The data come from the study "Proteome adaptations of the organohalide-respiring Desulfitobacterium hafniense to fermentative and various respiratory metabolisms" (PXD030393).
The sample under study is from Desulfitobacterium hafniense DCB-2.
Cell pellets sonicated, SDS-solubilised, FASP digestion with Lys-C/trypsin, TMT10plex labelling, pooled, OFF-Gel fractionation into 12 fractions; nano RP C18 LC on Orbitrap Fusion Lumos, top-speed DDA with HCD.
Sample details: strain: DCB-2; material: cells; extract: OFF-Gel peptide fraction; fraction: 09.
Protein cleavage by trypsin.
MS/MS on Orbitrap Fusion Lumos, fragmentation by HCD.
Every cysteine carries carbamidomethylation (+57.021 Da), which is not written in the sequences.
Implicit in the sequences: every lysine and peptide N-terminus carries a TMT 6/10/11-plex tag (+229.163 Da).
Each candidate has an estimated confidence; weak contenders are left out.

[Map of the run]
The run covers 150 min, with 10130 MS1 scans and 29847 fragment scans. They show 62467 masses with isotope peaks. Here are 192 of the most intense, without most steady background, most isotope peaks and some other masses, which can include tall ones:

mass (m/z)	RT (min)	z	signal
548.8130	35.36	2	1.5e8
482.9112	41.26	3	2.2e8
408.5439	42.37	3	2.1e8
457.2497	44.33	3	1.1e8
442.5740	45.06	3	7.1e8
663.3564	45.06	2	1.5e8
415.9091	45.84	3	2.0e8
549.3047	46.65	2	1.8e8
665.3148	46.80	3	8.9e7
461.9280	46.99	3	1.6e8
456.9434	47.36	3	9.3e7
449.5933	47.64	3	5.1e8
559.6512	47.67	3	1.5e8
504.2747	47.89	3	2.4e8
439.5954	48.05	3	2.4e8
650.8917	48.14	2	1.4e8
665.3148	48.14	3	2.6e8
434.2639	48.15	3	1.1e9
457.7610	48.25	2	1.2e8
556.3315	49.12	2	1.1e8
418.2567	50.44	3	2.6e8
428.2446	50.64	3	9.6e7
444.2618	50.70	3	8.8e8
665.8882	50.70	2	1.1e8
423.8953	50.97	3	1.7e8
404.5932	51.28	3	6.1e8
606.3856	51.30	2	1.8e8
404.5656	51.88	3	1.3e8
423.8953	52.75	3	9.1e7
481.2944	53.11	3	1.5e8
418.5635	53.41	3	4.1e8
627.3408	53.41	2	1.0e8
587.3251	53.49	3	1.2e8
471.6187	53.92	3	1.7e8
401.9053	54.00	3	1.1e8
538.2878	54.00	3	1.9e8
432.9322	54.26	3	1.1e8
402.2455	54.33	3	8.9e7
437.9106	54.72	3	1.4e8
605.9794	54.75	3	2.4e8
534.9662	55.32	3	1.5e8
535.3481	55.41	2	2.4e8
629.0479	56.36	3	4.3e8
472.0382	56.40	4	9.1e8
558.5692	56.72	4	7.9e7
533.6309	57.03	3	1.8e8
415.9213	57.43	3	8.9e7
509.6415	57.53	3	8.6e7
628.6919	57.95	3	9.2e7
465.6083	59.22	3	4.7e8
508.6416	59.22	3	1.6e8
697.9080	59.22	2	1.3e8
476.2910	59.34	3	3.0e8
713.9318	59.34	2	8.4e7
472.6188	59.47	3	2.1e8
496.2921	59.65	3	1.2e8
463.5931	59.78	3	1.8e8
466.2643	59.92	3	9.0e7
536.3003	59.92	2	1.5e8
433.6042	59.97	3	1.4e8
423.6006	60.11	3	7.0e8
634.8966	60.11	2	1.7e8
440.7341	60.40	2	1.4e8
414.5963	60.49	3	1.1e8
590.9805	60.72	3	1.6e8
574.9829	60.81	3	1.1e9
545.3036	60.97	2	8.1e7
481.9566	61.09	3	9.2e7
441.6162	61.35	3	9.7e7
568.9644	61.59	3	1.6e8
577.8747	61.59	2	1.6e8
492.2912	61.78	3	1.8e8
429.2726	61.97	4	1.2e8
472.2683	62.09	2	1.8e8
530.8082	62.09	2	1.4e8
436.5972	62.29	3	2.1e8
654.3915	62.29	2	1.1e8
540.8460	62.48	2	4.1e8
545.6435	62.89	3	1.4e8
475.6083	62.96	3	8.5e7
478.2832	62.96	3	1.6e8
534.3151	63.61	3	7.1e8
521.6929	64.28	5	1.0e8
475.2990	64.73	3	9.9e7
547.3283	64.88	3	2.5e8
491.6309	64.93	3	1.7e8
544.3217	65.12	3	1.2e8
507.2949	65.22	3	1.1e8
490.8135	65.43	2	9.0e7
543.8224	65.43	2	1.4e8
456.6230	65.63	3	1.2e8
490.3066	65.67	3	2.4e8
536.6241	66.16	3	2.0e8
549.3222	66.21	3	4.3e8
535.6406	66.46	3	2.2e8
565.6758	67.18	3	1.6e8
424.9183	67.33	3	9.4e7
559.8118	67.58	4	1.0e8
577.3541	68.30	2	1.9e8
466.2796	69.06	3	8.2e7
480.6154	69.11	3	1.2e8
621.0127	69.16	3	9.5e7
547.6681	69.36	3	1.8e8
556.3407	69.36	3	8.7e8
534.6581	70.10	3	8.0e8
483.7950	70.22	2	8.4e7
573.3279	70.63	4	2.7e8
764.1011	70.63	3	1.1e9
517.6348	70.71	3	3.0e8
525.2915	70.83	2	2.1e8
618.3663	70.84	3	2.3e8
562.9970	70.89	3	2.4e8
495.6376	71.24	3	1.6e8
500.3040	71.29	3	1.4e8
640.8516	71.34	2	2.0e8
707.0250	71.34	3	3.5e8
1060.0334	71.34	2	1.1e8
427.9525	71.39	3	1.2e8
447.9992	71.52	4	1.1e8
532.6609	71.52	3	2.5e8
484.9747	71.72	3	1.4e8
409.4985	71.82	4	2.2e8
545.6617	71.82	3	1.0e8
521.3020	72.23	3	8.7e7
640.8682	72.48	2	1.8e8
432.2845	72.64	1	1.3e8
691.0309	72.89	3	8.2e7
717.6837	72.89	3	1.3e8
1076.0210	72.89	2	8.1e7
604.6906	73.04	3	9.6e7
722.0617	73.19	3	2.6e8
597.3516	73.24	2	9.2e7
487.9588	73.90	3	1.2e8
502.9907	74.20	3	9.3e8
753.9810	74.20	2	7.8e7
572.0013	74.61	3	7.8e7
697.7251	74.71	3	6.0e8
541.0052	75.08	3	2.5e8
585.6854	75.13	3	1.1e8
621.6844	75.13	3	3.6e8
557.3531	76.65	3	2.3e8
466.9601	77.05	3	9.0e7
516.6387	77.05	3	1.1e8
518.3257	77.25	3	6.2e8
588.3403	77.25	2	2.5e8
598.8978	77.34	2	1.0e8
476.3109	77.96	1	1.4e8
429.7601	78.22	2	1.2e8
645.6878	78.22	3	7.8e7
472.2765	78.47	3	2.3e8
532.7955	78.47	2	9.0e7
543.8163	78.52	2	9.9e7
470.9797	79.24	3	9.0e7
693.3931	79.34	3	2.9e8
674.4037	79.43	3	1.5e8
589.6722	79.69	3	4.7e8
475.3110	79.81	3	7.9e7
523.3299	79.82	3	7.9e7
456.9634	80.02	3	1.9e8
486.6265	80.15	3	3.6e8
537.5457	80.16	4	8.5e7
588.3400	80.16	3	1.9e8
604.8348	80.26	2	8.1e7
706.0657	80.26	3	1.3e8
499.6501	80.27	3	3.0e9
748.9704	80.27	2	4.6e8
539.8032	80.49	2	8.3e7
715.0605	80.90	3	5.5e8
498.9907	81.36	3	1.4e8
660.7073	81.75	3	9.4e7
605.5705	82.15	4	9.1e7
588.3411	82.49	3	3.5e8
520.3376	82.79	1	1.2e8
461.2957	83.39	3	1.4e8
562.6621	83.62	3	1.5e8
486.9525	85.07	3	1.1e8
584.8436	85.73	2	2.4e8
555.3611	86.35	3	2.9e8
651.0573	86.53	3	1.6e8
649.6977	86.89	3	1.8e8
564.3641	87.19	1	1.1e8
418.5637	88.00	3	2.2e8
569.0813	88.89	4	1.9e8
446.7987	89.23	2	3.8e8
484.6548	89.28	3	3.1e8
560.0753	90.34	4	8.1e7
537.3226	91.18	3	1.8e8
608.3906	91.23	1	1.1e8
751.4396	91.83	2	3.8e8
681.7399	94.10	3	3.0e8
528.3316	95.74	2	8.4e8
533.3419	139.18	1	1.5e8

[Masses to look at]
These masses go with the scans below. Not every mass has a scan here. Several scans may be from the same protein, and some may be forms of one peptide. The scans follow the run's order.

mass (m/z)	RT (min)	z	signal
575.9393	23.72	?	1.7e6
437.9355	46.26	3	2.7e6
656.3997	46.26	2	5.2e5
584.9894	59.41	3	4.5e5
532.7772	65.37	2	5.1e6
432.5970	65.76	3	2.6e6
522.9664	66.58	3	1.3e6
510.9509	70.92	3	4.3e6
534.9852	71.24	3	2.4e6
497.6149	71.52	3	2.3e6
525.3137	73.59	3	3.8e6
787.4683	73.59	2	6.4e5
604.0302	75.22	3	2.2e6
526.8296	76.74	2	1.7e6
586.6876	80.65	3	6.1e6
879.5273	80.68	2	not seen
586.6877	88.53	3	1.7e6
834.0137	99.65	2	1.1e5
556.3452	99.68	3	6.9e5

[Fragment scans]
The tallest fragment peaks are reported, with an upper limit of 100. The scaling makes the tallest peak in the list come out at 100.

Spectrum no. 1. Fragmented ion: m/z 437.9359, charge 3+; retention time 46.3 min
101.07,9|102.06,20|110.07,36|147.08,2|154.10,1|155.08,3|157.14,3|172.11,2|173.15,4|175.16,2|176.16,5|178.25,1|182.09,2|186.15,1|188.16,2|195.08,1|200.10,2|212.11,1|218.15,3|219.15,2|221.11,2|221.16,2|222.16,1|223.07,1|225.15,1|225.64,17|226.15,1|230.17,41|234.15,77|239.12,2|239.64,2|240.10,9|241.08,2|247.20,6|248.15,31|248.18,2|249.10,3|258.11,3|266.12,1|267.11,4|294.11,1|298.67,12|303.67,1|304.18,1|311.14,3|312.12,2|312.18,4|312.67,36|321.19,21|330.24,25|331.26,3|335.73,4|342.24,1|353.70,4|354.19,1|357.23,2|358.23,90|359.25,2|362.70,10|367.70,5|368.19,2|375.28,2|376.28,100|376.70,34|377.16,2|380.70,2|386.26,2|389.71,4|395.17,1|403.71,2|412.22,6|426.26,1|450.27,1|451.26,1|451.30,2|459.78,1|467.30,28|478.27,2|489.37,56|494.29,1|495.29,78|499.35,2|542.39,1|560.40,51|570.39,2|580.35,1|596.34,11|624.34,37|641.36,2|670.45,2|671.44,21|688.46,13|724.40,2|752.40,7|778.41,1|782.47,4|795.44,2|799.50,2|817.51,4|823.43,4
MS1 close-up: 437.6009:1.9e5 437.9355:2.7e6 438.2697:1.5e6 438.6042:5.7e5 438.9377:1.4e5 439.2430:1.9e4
Explained peaks: y(1) +K at 376.28, y(2) +I at 489.37, y(3) +A at 560.40, y(4) +Q at 688.46, y(5) +E at 817.51, b(1) +Q at 358.23, b(2) +H at 495.29, b(2)^2 at 248.15, b(3) +E at 624.34, b(3)^2 at 312.67, b(4) +Q at 752.40, b(4)^2 at 376.70, b(5) +A at 823.43, b(5)^2 at 412.22, y(1)-17 at 359.25, y(3)-18 at 542.39, y(4)-18 at 670.45, y(4)-17 at 671.44, y(5)-18 at 799.50, b(2)-17 at 478.27, b(2)-17^2 at 239.64, b(3)-18^2 at 303.67, b(4)-18^2 at 367.70, b(4)-17^2 at 368.19, b(5)-17^2 at 403.71, a(1) at 330.24, a(2) at 467.30, a(3) at 596.34, a(4) at 724.40, a(5) at 795.44, internal QA-28 at 172.11, internal QA at 200.10, internal HE-28 at 239.12, internal EQ-18 at 240.10, internal HE-18 at 249.10, internal EQ at 258.11, internal HE at 267.11, internal HEQ-18 at 377.16, internal HEQ at 395.17, imm(Q) at 101.07, imm(E) at 102.06, imm(H) at 110.07, tag ion at 230.17
Top candidate: QHEQAIK
Estimated probability: 0.99

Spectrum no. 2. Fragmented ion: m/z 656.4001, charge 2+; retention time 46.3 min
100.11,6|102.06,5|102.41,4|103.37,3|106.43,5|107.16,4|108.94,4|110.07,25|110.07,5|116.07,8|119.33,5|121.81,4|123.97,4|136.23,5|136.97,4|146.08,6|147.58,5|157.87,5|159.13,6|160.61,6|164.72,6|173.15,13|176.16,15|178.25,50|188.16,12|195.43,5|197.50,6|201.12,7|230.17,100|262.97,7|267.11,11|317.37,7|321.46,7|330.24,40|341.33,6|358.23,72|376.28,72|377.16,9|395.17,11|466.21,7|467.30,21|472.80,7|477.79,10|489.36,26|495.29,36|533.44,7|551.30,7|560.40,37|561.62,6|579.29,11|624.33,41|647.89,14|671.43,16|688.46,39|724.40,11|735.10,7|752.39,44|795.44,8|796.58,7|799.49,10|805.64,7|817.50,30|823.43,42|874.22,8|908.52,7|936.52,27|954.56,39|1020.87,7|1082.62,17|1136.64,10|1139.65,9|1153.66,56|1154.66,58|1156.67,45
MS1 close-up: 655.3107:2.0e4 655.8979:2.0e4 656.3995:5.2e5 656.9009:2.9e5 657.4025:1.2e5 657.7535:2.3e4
Same neutral mass as scan 1, in a different charge state and at about the same time. Recurring here: that scan's b(3), b(4), b(5), y(1), y(2), y(3), y(4) and y(5).
Explained peaks: y(1) +K at 376.28, y(2) +I at 489.36, y(3) +A at 560.40, y(4) +Q at 688.46, y(5) +E at 817.50, y(6) +H at 954.56, y(6)^2 at 477.79, b(1) +Q at 358.23, b(2) +H at 495.29, b(3) +E at 624.33, b(4) +Q at 752.39, b(5) +A at 823.43, b(6) +I at 936.52, y(4)-17 at 671.43, y(5)-18 at 799.49, a(1) at 330.24, a(2) at 467.30, a(4) at 724.40, a(5) at 795.44, a(6) at 908.52, p-17^2 at 647.89, internal HE at 267.11, internal HEQ-18 at 377.16, internal HEQ at 395.17, internal HEQA at 466.21, imm(E) at 102.06, imm(H) at 110.07, tag ion at 230.17
Top candidate: QHEQAIK
Estimated probability: 0.99

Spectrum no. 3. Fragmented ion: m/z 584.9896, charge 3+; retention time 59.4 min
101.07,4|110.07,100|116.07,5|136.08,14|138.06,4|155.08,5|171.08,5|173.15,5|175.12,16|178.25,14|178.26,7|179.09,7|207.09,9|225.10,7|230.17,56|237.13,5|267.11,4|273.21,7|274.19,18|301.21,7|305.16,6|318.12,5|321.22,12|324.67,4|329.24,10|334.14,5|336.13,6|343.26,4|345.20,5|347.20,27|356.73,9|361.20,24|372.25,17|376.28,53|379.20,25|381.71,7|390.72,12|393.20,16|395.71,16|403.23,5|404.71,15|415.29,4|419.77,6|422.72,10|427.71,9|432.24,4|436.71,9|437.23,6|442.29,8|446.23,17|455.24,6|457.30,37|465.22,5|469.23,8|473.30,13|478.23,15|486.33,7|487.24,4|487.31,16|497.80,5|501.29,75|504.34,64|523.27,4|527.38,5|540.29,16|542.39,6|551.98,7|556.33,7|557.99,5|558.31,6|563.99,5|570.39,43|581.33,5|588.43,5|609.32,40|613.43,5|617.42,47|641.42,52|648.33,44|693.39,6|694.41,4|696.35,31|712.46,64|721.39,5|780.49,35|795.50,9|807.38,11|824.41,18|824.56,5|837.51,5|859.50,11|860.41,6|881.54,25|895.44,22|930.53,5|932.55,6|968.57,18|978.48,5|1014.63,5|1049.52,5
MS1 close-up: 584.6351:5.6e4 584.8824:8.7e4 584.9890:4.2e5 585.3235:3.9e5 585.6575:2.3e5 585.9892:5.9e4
Explained peaks: y(1) +K at 376.28, y(2) +Q at 504.34, y(3) +L at 617.42, y(4) +Y at 780.49, y(5) +T at 881.54, y(6) +S at 968.57, b(1) +A at 301.21, b(2) +A at 372.25, b(3) +E at 501.29, b(4) +M(ox) at 648.33, b(5)^2 +H at 393.20, b(6)^2 +S at 436.71, b(7)^2 +T at 487.24, y(2)-18 at 486.33, y(2)-17 at 487.31, b(5)-64 at 721.39, b(6)-18^2 at 427.71, b(7)-18^2 at 478.23, a(1) at 273.21, a(3) at 473.30, imm(Q) at 101.07, imm(H) at 110.07, imm(Y) at 136.08, tag ion at 230.17
Top candidate: AAEM(ox)HSTYLQK
Estimated probability: 0.99

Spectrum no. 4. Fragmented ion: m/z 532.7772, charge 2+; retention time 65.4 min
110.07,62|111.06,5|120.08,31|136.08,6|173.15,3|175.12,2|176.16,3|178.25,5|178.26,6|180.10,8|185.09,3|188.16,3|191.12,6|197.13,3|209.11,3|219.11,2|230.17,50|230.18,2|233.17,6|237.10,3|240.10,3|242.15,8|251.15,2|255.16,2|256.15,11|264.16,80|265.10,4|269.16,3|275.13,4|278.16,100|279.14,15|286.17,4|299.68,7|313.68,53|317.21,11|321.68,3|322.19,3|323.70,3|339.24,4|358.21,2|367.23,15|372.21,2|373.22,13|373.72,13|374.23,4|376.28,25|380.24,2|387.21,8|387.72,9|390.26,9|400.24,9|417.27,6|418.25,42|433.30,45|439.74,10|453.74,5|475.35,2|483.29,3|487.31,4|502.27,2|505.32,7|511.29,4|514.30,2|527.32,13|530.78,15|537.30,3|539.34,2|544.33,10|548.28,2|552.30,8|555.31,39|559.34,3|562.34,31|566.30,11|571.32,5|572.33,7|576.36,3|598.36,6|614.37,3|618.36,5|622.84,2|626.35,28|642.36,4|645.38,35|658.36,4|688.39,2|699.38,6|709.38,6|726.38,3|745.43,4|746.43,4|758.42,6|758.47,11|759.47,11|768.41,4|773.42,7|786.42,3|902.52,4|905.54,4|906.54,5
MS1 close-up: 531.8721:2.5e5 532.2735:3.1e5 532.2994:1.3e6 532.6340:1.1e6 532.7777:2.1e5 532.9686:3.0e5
Explained peaks: y(2) +PY at 279.14, b(1) +H at 367.23, b(2) +F at 514.30, b(3) +G at 571.32, b(4) +A at 642.36, b(4)^2 at 321.68, b(5) +G at 699.38, b(6) +S at 786.42, b(6)-18 at 768.41, a(1) at 339.24, a(4) at 614.37, a(6) at 758.42, imm(H) at 110.07, imm(F) at 120.08, imm(Y) at 136.08, tag ion at 230.17
Top candidate: HFGAGSPY
Estimated probability: 0.50

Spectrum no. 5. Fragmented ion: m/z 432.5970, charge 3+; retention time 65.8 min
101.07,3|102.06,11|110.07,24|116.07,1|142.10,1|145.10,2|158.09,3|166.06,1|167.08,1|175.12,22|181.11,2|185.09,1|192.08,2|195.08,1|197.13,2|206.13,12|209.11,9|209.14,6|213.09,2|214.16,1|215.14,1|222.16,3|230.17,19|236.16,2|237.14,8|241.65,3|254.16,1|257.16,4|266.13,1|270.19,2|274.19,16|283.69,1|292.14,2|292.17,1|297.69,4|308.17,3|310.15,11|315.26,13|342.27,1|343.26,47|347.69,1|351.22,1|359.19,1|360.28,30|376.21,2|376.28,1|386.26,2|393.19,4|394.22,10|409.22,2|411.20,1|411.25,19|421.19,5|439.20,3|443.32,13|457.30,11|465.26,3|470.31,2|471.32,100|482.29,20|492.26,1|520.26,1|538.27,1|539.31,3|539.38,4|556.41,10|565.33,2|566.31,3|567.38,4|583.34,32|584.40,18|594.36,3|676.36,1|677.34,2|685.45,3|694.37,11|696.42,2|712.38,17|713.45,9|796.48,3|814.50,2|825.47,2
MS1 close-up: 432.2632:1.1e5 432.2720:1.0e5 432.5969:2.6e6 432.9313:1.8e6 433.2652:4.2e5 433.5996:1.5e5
Explained peaks: y(1) +R at 175.12, y(2) +V at 274.19, y(3) +H at 411.25, y(3)^2 at 206.13, y(4) +A at 482.29, y(4)^2 at 241.65, y(5) +T at 583.34, y(5)^2 at 292.17, y(6) +E at 712.38, y(7) +I at 825.47, b(1) +L at 343.26, b(2) +Q at 471.32, b(3) +I at 584.40, b(4) +E at 713.45, b(5) +T at 814.50, y(1)-17 at 158.09, y(2)-17 at 257.16, y(3)-17 at 394.22, y(4)-17 at 465.26, y(5)-18 at 565.33, y(5)-17 at 566.31, y(6)-18 at 694.37, y(6)-18^2 at 347.69, b(3)-17 at 567.38, b(4)-17 at 696.42, b(5)-18 at 796.48, a(1) at 315.26, a(2) at 443.32, a(3) at 556.41, a(4) at 685.45, internal AH-28 at 181.11, internal AH at 209.11, internal HV-28 at 209.14, internal HV at 237.14, internal TAH-18 at 292.14, internal AHV at 308.17, internal TAH at 310.15, internal TAHV at 409.22, internal ETAH at 439.20, imm(Q) at 101.07, imm(E) at 102.06, imm(H) at 110.07, tag ion at 230.17
Top candidate: LQIETAHVR
Estimated probability: 0.99

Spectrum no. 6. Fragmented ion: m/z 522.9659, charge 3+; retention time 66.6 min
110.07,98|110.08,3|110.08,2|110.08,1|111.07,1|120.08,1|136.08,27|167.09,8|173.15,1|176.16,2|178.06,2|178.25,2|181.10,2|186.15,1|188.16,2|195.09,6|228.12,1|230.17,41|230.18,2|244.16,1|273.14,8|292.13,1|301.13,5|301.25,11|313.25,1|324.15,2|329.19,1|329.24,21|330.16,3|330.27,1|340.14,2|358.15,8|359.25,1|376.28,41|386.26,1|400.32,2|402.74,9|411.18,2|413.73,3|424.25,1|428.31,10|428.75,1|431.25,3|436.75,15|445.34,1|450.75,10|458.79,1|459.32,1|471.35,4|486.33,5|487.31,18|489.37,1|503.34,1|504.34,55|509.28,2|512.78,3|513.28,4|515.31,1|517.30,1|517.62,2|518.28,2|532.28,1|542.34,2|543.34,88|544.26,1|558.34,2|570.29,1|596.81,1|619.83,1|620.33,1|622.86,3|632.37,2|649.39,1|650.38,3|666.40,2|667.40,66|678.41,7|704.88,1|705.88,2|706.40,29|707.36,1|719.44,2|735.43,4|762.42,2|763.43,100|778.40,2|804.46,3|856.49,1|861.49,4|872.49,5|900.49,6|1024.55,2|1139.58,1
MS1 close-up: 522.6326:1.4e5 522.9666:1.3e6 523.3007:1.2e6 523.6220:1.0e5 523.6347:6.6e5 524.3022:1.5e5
Explained peaks: y(1) +K at 376.28, y(2) +Q at 504.34, y(3) +Y at 667.40, y(4) +H at 804.46, y(4)^2 at 402.74, y(5) +G at 861.49, y(5)^2 at 431.25, y(6) +Y at 1024.55, y(6)^2 at 512.78, y(7) +D at 1139.58, y(7)^2 at 570.29, y(8)^2 +V at 619.83, b(1) +V at 329.24, b(2) +V at 428.31, b(3) +D at 543.34, b(4) +Y at 706.40, b(5) +G at 763.43, b(6) +H at 900.49, b(6)^2 at 450.75, b(7)^2 +Y at 532.28, y(1)-17 at 359.25, y(2)-18 at 486.33, y(2)-17 at 487.31, y(2)-17^2 at 244.16, y(3)-18 at 649.39, y(3)-17 at 650.38, a(1) at 301.25, a(2) at 400.32, a(4) at 678.41, a(5) at 735.43, a(6) at 872.49, p-17^3 at 517.30, internal GH-28 at 167.09, internal GH at 195.09, internal HY-28 at 273.14, internal YQ at 292.13, internal HY at 301.13, internal YGH at 358.15, imm(H) at 110.07, imm(Y) at 136.08, tag ion at 230.17, y(6)^2 iso1 at 513.28, y(8)^2 iso1 at 620.33
Top candidate: VVDYGHYQK
Estimated probability: 0.99

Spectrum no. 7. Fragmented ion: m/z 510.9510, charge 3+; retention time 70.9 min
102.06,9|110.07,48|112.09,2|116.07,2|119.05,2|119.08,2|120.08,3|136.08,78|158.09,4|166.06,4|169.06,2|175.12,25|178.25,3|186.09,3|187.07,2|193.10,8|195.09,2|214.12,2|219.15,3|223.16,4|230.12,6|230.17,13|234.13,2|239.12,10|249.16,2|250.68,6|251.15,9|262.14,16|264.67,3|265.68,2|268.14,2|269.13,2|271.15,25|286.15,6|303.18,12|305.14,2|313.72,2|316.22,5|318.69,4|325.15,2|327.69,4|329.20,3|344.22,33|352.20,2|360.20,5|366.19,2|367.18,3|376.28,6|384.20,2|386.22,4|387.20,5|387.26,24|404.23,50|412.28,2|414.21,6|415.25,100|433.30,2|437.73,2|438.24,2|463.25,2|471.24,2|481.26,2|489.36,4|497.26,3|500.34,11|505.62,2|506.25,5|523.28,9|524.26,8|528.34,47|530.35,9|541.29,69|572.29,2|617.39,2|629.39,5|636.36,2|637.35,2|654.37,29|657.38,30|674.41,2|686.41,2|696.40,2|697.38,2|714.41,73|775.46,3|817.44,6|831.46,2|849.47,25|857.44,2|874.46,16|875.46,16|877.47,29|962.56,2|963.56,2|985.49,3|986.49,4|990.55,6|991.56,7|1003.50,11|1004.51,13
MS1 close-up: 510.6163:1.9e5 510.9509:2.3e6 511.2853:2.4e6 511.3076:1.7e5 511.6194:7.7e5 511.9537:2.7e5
Explained peaks: y(1) +R at 175.12, y(2) +Q at 303.18, y(3) +T at 404.23, y(4) +H at 541.29, y(4)^2 at 271.15, y(5) +L at 654.37, y(5)^2 at 327.69, y(6) +Y at 817.44, y(7) +G at 874.46, y(7)^2 at 437.73, y(8) +E at 1003.50, b(1) +N at 344.22, b(2) +A at 415.25, b(3) +I at 528.34, b(4) +E at 657.38, b(5) +G at 714.41, b(6) +Y at 877.47, b(7) +L at 990.55, y(1)-17 at 158.09, y(2)-17 at 286.15, y(3)-18 at 386.22, y(3)-17 at 387.20, y(4)-18 at 523.28, y(4)-17 at 524.26, y(4)-18^2 at 262.14, y(5)-18 at 636.36, y(5)-17 at 637.35, y(5)-18^2 at 318.69, y(8)-18 at 985.49, b(5)-18 at 696.40, b(5)-17 at 697.38, a(1) at 316.22, a(2) at 387.26, a(3) at 500.34, a(4) at 629.39, a(5) at 686.41, a(6) at 849.47, a(7) at 962.56, internal EG-18 at 169.06, internal EG at 187.07, internal LH-28 at 223.16, internal TQ at 230.12, internal HT at 239.12, internal LH at 251.15, internal LHT at 352.20, internal HTQ at 367.18, internal YLH at 414.21, internal GYLH at 471.24, imm(E) at 102.06, imm(H) at 110.07, imm(R-17) at 112.09, imm(Y) at 136.08, tag ion at 230.17, y(7)^2 iso1 at 438.24, y(7) iso1 at 875.46, a(7) iso1 at 963.56, b(7) iso1 at 991.56, y(8) iso1 at 1004.51
Top candidate: NAIEGYLHTQR
Estimated probability: 0.99

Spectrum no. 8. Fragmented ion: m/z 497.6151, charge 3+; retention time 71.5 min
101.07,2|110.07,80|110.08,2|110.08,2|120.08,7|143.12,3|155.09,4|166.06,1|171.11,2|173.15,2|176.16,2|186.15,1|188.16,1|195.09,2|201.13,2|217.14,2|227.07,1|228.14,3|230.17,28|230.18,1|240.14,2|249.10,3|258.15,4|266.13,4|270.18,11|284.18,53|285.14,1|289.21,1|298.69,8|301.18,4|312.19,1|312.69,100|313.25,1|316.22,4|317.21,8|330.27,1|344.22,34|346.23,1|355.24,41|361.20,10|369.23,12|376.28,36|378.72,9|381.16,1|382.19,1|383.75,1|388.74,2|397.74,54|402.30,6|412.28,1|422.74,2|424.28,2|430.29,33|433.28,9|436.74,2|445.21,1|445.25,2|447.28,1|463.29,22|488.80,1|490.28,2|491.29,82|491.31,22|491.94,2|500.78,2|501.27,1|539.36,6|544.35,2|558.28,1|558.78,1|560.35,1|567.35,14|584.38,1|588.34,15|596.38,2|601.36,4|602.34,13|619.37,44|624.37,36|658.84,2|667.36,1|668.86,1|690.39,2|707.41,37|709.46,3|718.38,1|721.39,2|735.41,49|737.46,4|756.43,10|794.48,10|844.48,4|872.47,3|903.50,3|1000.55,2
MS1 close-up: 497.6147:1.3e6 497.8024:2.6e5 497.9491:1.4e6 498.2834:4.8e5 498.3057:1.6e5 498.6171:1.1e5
Explained peaks: y(1) +K at 376.28, y(2) +D at 491.31, y(3) +Q at 619.37, y(4) +H at 756.43, y(4)^2 at 378.72, y(5) +F at 903.50, y(6) +P at 1000.55, y(6)^2 at 500.78, b(1) +N at 344.22, b(2) +F at 491.29, b(3) +P at 588.34, b(4) +F at 735.41, b(5) +H at 872.47, b(5)^2 at 436.74, b(7)^2 +QD at 558.28, y(3)-18 at 601.36, y(3)-17 at 602.34, y(3)-18^2 at 301.18, b(4)-17 at 718.38, a(1) at 316.22, a(2) at 463.29, a(3) at 560.35, a(4) at 707.41, a(5) at 844.48, p-17^3 at 491.94, internal HQ at 266.13, internal FH at 285.14, internal HQD at 381.16, internal PFH at 382.19, imm(Q) at 101.07, imm(H) at 110.07, imm(F) at 120.08, tag ion at 230.17, b(7)^2 iso1 at 558.78
Top candidate: NFPFHQDK
Estimated probability: 0.99

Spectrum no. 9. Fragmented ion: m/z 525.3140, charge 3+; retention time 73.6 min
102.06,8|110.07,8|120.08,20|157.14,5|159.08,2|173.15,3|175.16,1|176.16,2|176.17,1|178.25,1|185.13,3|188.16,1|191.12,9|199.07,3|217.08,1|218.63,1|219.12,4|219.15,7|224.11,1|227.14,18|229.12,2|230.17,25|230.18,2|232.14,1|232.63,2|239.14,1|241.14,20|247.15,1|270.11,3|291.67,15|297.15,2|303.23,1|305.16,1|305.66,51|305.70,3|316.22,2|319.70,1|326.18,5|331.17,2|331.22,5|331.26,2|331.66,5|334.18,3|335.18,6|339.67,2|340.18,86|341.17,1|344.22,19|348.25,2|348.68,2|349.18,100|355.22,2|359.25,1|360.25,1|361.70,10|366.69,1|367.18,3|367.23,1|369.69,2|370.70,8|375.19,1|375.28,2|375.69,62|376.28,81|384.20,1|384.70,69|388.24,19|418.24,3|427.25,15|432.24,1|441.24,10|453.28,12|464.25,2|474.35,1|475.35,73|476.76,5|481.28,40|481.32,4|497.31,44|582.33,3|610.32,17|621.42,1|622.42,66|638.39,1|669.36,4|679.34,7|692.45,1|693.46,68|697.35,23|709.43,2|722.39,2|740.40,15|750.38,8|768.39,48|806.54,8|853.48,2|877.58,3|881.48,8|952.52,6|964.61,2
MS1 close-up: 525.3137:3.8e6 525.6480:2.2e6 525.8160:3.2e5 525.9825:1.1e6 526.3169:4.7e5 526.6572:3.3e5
Explained peaks: y(1) +K at 376.28, y(2) +V at 475.35, y(3) +F at 622.42, y(4) +A at 693.46, y(5) +I at 806.54, y(6) +A at 877.58, y(7) +S at 964.61, b(1) +N at 344.22, b(2) +H at 481.28, b(2)^2 at 241.14, b(3) +E at 610.32, b(3)^2 at 305.66, b(4) +S at 697.35, b(4)^2 at 349.18, b(5) +A at 768.39, b(5)^2 at 384.70, b(6) +I at 881.48, b(6)^2 at 441.24, b(7) +A at 952.52, b(7)^2 at 476.76, y(1)-17 at 359.25, b(2)-17 at 464.25, b(2)-18^2 at 232.14, b(2)-17^2 at 232.63, b(3)-17^2 at 297.15, b(4)-18 at 679.34, b(4)-18^2 at 340.18, b(5)-18 at 750.38, b(5)-18^2 at 375.69, b(6)-18^2 at 432.24, a(1) at 316.22, a(2) at 453.28, a(3) at 582.33, a(4) at 669.36, a(5) at 740.40, a(6) at 853.48, internal AI-28 at 157.14, internal SA at 159.08, internal AI at 185.13, internal AF-28 at 191.12, internal ES-18 at 199.07, internal ES at 217.08, internal AF at 219.12, internal FV-28 at 219.15, internal FV at 247.15, imm(E) at 102.06, imm(H) at 110.07, imm(F) at 120.08, tag ion at 230.17
Top candidate: NHESAIAFVK
Estimated probability: 0.99

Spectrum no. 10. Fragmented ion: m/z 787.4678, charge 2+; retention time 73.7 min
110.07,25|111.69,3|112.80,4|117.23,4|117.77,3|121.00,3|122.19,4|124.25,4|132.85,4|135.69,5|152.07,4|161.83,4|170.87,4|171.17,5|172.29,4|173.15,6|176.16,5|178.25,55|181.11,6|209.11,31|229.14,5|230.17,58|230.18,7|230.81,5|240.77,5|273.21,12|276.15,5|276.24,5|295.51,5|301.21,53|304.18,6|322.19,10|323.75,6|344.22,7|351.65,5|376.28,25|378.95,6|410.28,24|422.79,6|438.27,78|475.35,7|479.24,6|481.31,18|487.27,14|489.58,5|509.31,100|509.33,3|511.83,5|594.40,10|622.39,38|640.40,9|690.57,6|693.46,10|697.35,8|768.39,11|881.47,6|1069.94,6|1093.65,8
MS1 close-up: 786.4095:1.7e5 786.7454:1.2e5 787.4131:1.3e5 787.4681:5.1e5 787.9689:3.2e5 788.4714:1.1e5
The same neutral mass as scan 9, in a different charge state and at about the same time. Shared peaks include that scan's b(1), b(4), b(5), b(6), y(1), y(2) and y(4).
Explained peaks: y(1) +K at 376.28, y(2) +V at 475.35, y(4) +AF at 693.46, y(8) at 1093.65, b(1) +N at 344.22, b(4) +HES at 697.35, b(5) +A at 768.39, b(6) +I at 881.47, imm(H) at 110.07, tag ion at 230.17
Top candidate: NHESAIAFVK
Estimated probability: 0.90

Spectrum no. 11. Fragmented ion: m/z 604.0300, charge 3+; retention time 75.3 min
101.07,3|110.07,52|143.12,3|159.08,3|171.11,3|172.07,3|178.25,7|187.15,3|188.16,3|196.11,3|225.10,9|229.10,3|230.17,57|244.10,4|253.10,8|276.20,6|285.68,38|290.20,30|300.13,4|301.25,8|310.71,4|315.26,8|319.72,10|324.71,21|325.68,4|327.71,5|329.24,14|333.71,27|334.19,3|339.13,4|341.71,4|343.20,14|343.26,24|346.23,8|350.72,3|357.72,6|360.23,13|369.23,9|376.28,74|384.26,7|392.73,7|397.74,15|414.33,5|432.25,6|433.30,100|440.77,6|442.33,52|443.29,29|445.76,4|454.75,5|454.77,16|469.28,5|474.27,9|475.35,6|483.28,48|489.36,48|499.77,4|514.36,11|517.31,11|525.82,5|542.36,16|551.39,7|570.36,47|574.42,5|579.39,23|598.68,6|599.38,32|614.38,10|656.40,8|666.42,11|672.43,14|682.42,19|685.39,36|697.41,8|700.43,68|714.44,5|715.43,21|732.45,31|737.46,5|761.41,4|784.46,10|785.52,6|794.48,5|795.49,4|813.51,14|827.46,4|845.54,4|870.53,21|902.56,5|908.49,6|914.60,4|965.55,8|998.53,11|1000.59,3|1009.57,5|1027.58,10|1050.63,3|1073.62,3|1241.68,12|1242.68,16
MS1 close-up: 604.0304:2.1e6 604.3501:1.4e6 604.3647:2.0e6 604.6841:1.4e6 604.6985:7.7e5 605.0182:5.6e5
Explained peaks: y(1) +K at 376.28, y(2) +I at 489.36, y(4) +QD at 732.45, y(5) +L at 845.54, y(6) +G at 902.56, y(8) +GN at 1073.62, b(1) +L at 343.26, b(2) +V at 442.33, b(3) +H at 579.39, b(3)^2 at 290.20, b(4) +S at 666.42, b(4)^2 at 333.71, b(5) +A at 737.46, b(5)^2 at 369.23, b(6) +G at 794.48, b(6)^2 at 397.74, b(7)^2 +N at 454.77, b(8) +G at 965.55, b(8)^2 at 483.28, y(4)-18 at 714.44, y(4)-17 at 715.43, y(4)-18^2 at 357.72, b(4)-18^2 at 324.71, b(5)-18^2 at 360.23, b(7)-18^2 at 445.76, b(8)-18^2 at 474.27, a(1) at 315.26, a(2) at 414.33, a(3) at 551.39, internal GL-28 at 143.12, internal SA at 159.08, internal GL at 171.11, internal GN at 172.07, internal HS at 225.10, internal GNG at 229.10, internal QD at 244.10, internal AGNG at 300.13, imm(Q) at 101.07, imm(H) at 110.07, tag ion at 230.17
Top candidate: LVHSAGNGLQDIK
Estimated probability: 0.99

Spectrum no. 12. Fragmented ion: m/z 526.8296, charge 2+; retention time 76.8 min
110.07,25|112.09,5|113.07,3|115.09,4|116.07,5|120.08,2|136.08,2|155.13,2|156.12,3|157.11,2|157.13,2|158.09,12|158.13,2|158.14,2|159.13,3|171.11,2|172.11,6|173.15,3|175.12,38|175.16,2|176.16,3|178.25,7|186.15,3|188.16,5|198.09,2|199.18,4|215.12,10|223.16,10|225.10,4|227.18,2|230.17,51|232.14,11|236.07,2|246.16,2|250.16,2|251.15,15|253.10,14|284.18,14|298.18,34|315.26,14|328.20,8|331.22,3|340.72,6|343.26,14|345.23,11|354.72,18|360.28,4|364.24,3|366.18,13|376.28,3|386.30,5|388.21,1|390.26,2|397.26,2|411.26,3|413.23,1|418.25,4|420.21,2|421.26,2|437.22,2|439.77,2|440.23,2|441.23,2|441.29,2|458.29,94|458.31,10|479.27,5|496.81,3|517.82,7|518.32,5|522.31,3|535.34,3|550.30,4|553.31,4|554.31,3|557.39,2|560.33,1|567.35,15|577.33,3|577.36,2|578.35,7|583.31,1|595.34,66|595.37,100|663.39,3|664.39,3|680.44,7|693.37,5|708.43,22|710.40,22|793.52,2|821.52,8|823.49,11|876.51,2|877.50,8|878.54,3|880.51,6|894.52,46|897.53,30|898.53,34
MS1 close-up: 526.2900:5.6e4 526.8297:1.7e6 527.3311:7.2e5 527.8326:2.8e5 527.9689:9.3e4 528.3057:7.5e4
Explained peaks: y(1) +R at 175.12, y(2) +G at 232.14, y(3) +L at 345.23, y(4) +L at 458.31, y(5) +H at 595.37, y(6) +D at 710.40, b(1) +I at 343.26, b(2) +D at 458.29, b(3) +H at 595.34, b(4) +L at 708.43, b(4)^2 at 354.72, b(5) +L at 821.52, b(5)^2 at 411.26, b(6) +G at 878.54, b(6)^2 at 439.77, y(1)-18 at 157.11, y(1)-17 at 158.09, y(2)-17 at 215.12, y(3)-17 at 328.20, y(4)-17 at 441.29, y(5)-17 at 578.35, y(6)-17 at 693.37, b(3)-18 at 577.33, a(1) at 315.26, a(3) at 567.35, a(4) at 680.44, a(5) at 793.52, p-18^2 at 517.82, p-17^2 at 518.32, internal LG at 171.11, internal LL-28 at 199.18, internal HL-28 at 223.16, internal DH-28 at 225.10, internal LL at 227.18, internal HL at 251.15, internal DH at 253.10, internal HLL at 364.24, internal DHL at 366.18, internal HLLG at 421.26, internal DHLL at 479.27, imm(H) at 110.07, imm(R-17) at 112.09, tag ion at 230.17
Top candidate: IDHLLGR
Estimated probability: 0.99

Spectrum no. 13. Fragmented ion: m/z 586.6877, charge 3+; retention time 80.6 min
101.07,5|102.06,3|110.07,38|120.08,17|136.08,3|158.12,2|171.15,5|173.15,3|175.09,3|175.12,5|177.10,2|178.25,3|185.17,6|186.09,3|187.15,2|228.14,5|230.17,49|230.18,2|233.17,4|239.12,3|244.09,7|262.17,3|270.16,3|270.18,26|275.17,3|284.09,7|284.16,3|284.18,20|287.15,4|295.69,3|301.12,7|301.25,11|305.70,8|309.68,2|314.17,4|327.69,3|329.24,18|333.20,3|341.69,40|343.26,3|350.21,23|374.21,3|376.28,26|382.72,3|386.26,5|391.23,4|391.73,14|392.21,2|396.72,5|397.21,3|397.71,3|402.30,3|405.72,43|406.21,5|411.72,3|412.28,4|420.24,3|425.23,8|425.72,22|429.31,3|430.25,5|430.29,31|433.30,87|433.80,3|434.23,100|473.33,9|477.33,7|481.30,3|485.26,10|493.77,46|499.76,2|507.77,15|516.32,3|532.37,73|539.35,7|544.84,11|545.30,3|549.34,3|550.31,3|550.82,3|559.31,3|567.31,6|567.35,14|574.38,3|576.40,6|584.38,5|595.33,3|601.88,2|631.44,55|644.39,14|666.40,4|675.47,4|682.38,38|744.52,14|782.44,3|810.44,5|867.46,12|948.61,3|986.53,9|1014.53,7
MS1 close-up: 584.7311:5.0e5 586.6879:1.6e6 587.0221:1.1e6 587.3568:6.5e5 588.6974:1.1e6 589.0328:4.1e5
Explained peaks: y(1) +K at 376.28, y(2) +G at 433.30, y(3) +V at 532.37, y(4) +V at 631.44, y(5) +I at 744.52, y(7) +GF at 948.61, b(1) +V at 329.24, b(2) +T at 430.29, b(3) +H at 567.35, b(3)^2 at 284.18, b(4) +D at 682.38, b(4)^2 at 341.69, b(5) +Q at 810.44, b(5)^2 at 405.72, b(6) +G at 867.46, b(6)^2 at 434.23, b(7) +F at 1014.53, b(7)^2 at 507.77, b(2)-18 at 412.28, b(3)-18 at 549.34, b(3)-18^2 at 275.17, b(5)-18^2 at 396.72, b(5)-17^2 at 397.21, b(6)-18^2 at 425.23, b(6)-17^2 at 425.72, a(1) at 301.25, a(2) at 402.30, a(3) at 539.35, a(5) at 782.44, a(7) at 986.53, internal QG at 186.09, internal TH at 239.12, internal DQ at 244.09, internal DQG at 301.12, imm(Q) at 101.07, imm(H) at 110.07, imm(F) at 120.08, tag ion at 230.17
Top candidate: VTHDQGFIVVGK
Estimated probability: 0.99

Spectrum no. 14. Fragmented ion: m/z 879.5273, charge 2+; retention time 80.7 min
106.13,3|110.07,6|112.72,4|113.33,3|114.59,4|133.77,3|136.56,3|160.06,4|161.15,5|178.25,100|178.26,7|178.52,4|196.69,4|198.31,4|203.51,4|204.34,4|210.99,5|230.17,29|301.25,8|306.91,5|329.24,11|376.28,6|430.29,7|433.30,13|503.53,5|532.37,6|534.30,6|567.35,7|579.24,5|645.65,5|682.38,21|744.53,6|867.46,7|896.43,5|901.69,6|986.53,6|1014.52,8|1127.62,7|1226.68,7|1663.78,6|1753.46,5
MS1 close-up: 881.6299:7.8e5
The same neutral mass as scan 13, at another charge and at about the same time. Recurring here: scan 13's b(3), b(4), b(6), b(7), y(1), y(2), y(3) and y(5).
Explained peaks: y(1) +K at 376.28, y(2) +G at 433.30, y(3) +V at 532.37, y(5) +IV at 744.53, b(1) +V at 329.24, b(2) +T at 430.29, b(3) +H at 567.35, b(4) +D at 682.38, b(6) +QG at 867.46, b(7) +F at 1014.52, b(8) +I at 1127.62, b(9) +V at 1226.68, a(1) at 301.25, a(7) at 986.53, imm(H) at 110.07, tag ion at 230.17
Top candidate: VTHDQGFIVVGK
Estimated probability: 0.99

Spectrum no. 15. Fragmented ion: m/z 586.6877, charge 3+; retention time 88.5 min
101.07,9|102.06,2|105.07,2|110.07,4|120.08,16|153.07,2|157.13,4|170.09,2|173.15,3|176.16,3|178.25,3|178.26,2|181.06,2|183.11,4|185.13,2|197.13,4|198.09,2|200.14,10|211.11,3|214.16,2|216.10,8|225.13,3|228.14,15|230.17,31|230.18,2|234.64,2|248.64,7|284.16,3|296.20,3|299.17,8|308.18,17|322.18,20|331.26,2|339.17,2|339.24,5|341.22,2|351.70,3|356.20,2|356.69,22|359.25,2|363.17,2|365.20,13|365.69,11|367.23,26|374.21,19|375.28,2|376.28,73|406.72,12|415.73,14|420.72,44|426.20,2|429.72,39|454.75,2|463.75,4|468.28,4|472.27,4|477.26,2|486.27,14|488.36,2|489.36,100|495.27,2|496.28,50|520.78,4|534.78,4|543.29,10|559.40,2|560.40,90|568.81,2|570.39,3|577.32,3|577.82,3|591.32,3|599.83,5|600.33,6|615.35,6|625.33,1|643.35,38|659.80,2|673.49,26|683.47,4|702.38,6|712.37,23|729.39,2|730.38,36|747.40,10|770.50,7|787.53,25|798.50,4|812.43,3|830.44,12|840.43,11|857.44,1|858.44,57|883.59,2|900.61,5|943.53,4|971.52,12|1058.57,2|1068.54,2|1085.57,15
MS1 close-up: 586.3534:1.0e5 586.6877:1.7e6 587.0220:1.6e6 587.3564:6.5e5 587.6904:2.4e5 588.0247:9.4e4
Explained peaks: y(1) +K at 376.28, y(2) +L at 489.36, y(3) +A at 560.40, y(4) +L at 673.49, y(5) +N at 787.53, y(6) +L at 900.61, b(1) +H at 367.23, b(2) +E at 496.28, b(2)^2 at 248.64, b(3) +F at 643.35, b(3)^2 at 322.18, b(4) +S at 730.38, b(4)^2 at 365.69, b(5) +Q at 858.44, b(5)^2 at 429.72, b(6) +L at 971.52, b(6)^2 at 486.27, b(7) +N at 1085.57, b(7)^2 at 543.29, b(8)^2 +L at 599.83, y(1)-17 at 359.25, y(5)-17 at 770.50, y(6)-17 at 883.59, b(3)-18 at 625.33, b(4)-18 at 712.37, b(4)-18^2 at 356.69, b(5)-18 at 840.43, b(5)-18^2 at 420.72, b(6)-18^2 at 477.26, b(7)-17 at 1068.54, b(7)-17^2 at 534.78, b(8)-17^2 at 591.32, a(1) at 339.24, a(2) at 468.28, a(3) at 615.35, a(4) at 702.38, a(5) at 830.44, a(6) at 943.53, internal LA-28 at 157.13, internal LA at 185.13, internal SQ-18 at 198.09, internal LN-28 at 200.14, internal SQ at 216.10, internal LN at 228.14, internal NLA at 299.17, internal LNL at 341.22, internal QLN at 356.20, internal FSQ at 363.17, imm(Q) at 101.07, imm(E) at 102.06, imm(H) at 110.07, imm(F) at 120.08, tag ion at 230.17, b(8)^2 iso1 at 600.33
Top candidate: HEFSQLNLALK
Estimated probability: 0.99

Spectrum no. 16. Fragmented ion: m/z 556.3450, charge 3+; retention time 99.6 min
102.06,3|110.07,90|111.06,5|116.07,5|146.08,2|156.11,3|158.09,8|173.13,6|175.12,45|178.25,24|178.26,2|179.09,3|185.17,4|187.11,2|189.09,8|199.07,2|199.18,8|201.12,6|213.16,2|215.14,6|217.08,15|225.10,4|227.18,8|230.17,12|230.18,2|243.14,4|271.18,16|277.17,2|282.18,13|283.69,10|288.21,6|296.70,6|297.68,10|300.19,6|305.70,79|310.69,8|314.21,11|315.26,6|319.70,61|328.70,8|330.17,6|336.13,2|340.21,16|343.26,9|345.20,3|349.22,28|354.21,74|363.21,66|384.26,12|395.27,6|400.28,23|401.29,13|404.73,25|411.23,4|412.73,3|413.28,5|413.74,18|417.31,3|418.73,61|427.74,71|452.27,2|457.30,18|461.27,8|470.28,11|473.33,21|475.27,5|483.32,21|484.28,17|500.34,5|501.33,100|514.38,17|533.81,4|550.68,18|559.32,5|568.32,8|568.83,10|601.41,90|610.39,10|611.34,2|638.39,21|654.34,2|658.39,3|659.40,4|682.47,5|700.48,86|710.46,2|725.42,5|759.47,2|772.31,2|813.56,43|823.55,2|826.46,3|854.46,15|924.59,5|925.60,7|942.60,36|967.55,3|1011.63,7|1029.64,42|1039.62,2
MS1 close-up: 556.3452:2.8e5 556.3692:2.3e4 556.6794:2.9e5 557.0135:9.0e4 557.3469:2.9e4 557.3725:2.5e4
Explained peaks: y(1) +R at 175.12, y(2) +L at 288.21, y(3) +L at 401.29, y(4) +I at 514.38, y(5) +S at 601.41, y(6) +V at 700.48, y(7) +I at 813.56, y(8) +E at 942.60, y(9) +S at 1029.64, b(1) +I at 343.26, b(2) +G at 400.28, b(3) +T at 501.33, b(4) +H at 638.39, b(4)^2 at 319.70, b(5) +S at 725.42, b(5)^2 at 363.21, b(6) +E at 854.46, b(6)^2 at 427.74, b(7) +I at 967.55, b(7)^2 at 484.28, b(8)^2 +V at 533.81, y(1)-17 at 158.09, y(2)-17 at 271.18, y(3)-17 at 384.26, y(6)-18 at 682.47, y(8)-18 at 924.59, y(9)-18 at 1011.63, b(3)-18 at 483.32, b(4)-18^2 at 310.69, b(5)-18^2 at 354.21, b(6)-18^2 at 418.73, b(7)-18^2 at 475.27, b(9)-18^2 at 568.32, a(1) at 315.26, a(3) at 473.33, a(4) at 610.39, a(6) at 826.46, internal SI-28 at 173.13, internal IV-28 at 185.17, internal VS at 187.11, internal SE-28 at 189.09, internal SE-18 at 199.07, internal IL-28 at 199.18, internal SI at 201.12, internal IV at 213.16, internal EI-28 at 215.14, internal SE at 217.08, internal HS at 225.10, internal IL at 227.18, internal EI at 243.14, internal IVS-18 at 282.18, internal IVS at 300.19, internal SIL at 314.21, internal SEI at 330.17, internal IVSI at 413.28, imm(E) at 102.06, imm(H) at 110.07, tag ion at 230.17, b(9)-18^2 iso1 at 568.83
Top candidate: IGTHSEIVSILLR
Estimated probability: 0.99

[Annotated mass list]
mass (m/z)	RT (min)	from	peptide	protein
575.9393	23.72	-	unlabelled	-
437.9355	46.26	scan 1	QHEQAIK	Chromosome segregation ATPase-like protein (B8FVU9)
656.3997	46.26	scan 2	QHEQAIK	Chromosome segregation ATPase-like protein (B8FVU9)
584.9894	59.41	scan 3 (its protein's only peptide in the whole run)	AAEM(ox)HSTYLQK	Sortase family protein (B8FUN7) (rests on one peptide)
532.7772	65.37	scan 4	HFGAGSPY (only a guess)	Putative cell wall binding repeat 2-containing protein (B8FTA9), if the peptide is right
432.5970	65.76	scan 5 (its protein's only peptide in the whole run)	LQIETAHVR	Uncharacterized protein (B8FWL0) (rests on one peptide)
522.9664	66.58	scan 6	VVDYGHYQK	Metallophosphoesterase (B8G2P4)
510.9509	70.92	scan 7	NAIEGYLHTQR	Chromosome segregation ATPase-like protein (B8FVU9)
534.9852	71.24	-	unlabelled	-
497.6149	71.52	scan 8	NFPFHQDK	Chromosome segregation ATPase-like protein (B8FVU9)
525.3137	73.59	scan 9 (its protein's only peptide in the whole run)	NHESAIAFVK	DUF4116 domain-containing protein (B8FRU2) (rests on one peptide)
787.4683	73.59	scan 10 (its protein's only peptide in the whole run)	NHESAIAFVK	DUF4116 domain-containing protein (B8FRU2) (rests on one peptide)
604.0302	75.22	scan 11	LVHSAGNGLQDIK	Putative cell wall binding repeat 2-containing protein (B8FTA9)
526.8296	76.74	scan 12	IDHLLGR	Chromosome segregation ATPase-like protein (B8FVU9)
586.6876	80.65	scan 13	VTHDQGFIVVGK	Putative cell wall binding repeat 2-containing protein (B8FTA9)
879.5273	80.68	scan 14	VTHDQGFIVVGK	Putative cell wall binding repeat 2-containing protein (B8FTA9)
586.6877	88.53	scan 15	HEFSQLNLALK	Chromosome segregation ATPase-like protein (B8FVU9)
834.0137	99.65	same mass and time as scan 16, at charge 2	IGTHSEIVSILLR	Metallophosphoesterase (B8G2P4)
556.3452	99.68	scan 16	IGTHSEIVSILLR	Metallophosphoesterase (B8G2P4)

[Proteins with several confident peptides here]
- Scans 1, 2, 7, 8, 12 and 15: 5 peptides of Chromosome segregation ATPase-like protein (Dhaf_0670, B8FVU9). These scans cover residues 250-256, 509-519, 583-589 and 895-913 of its 1159 residues.
- Scans 6 and 16: 2 peptides of Metallophosphoesterase (Dhaf_3376, B8G2P4). These scans cover residues 339-347 and 369-381 of its 381 residues.
- Scans 11, 13 and 14: 2 peptides of Putative cell wall binding repeat 2-containing protein (Dhaf_2312, B8FTA9). These scans cover residues 299-323 of its 769 residues. Scan 4 may belong here too.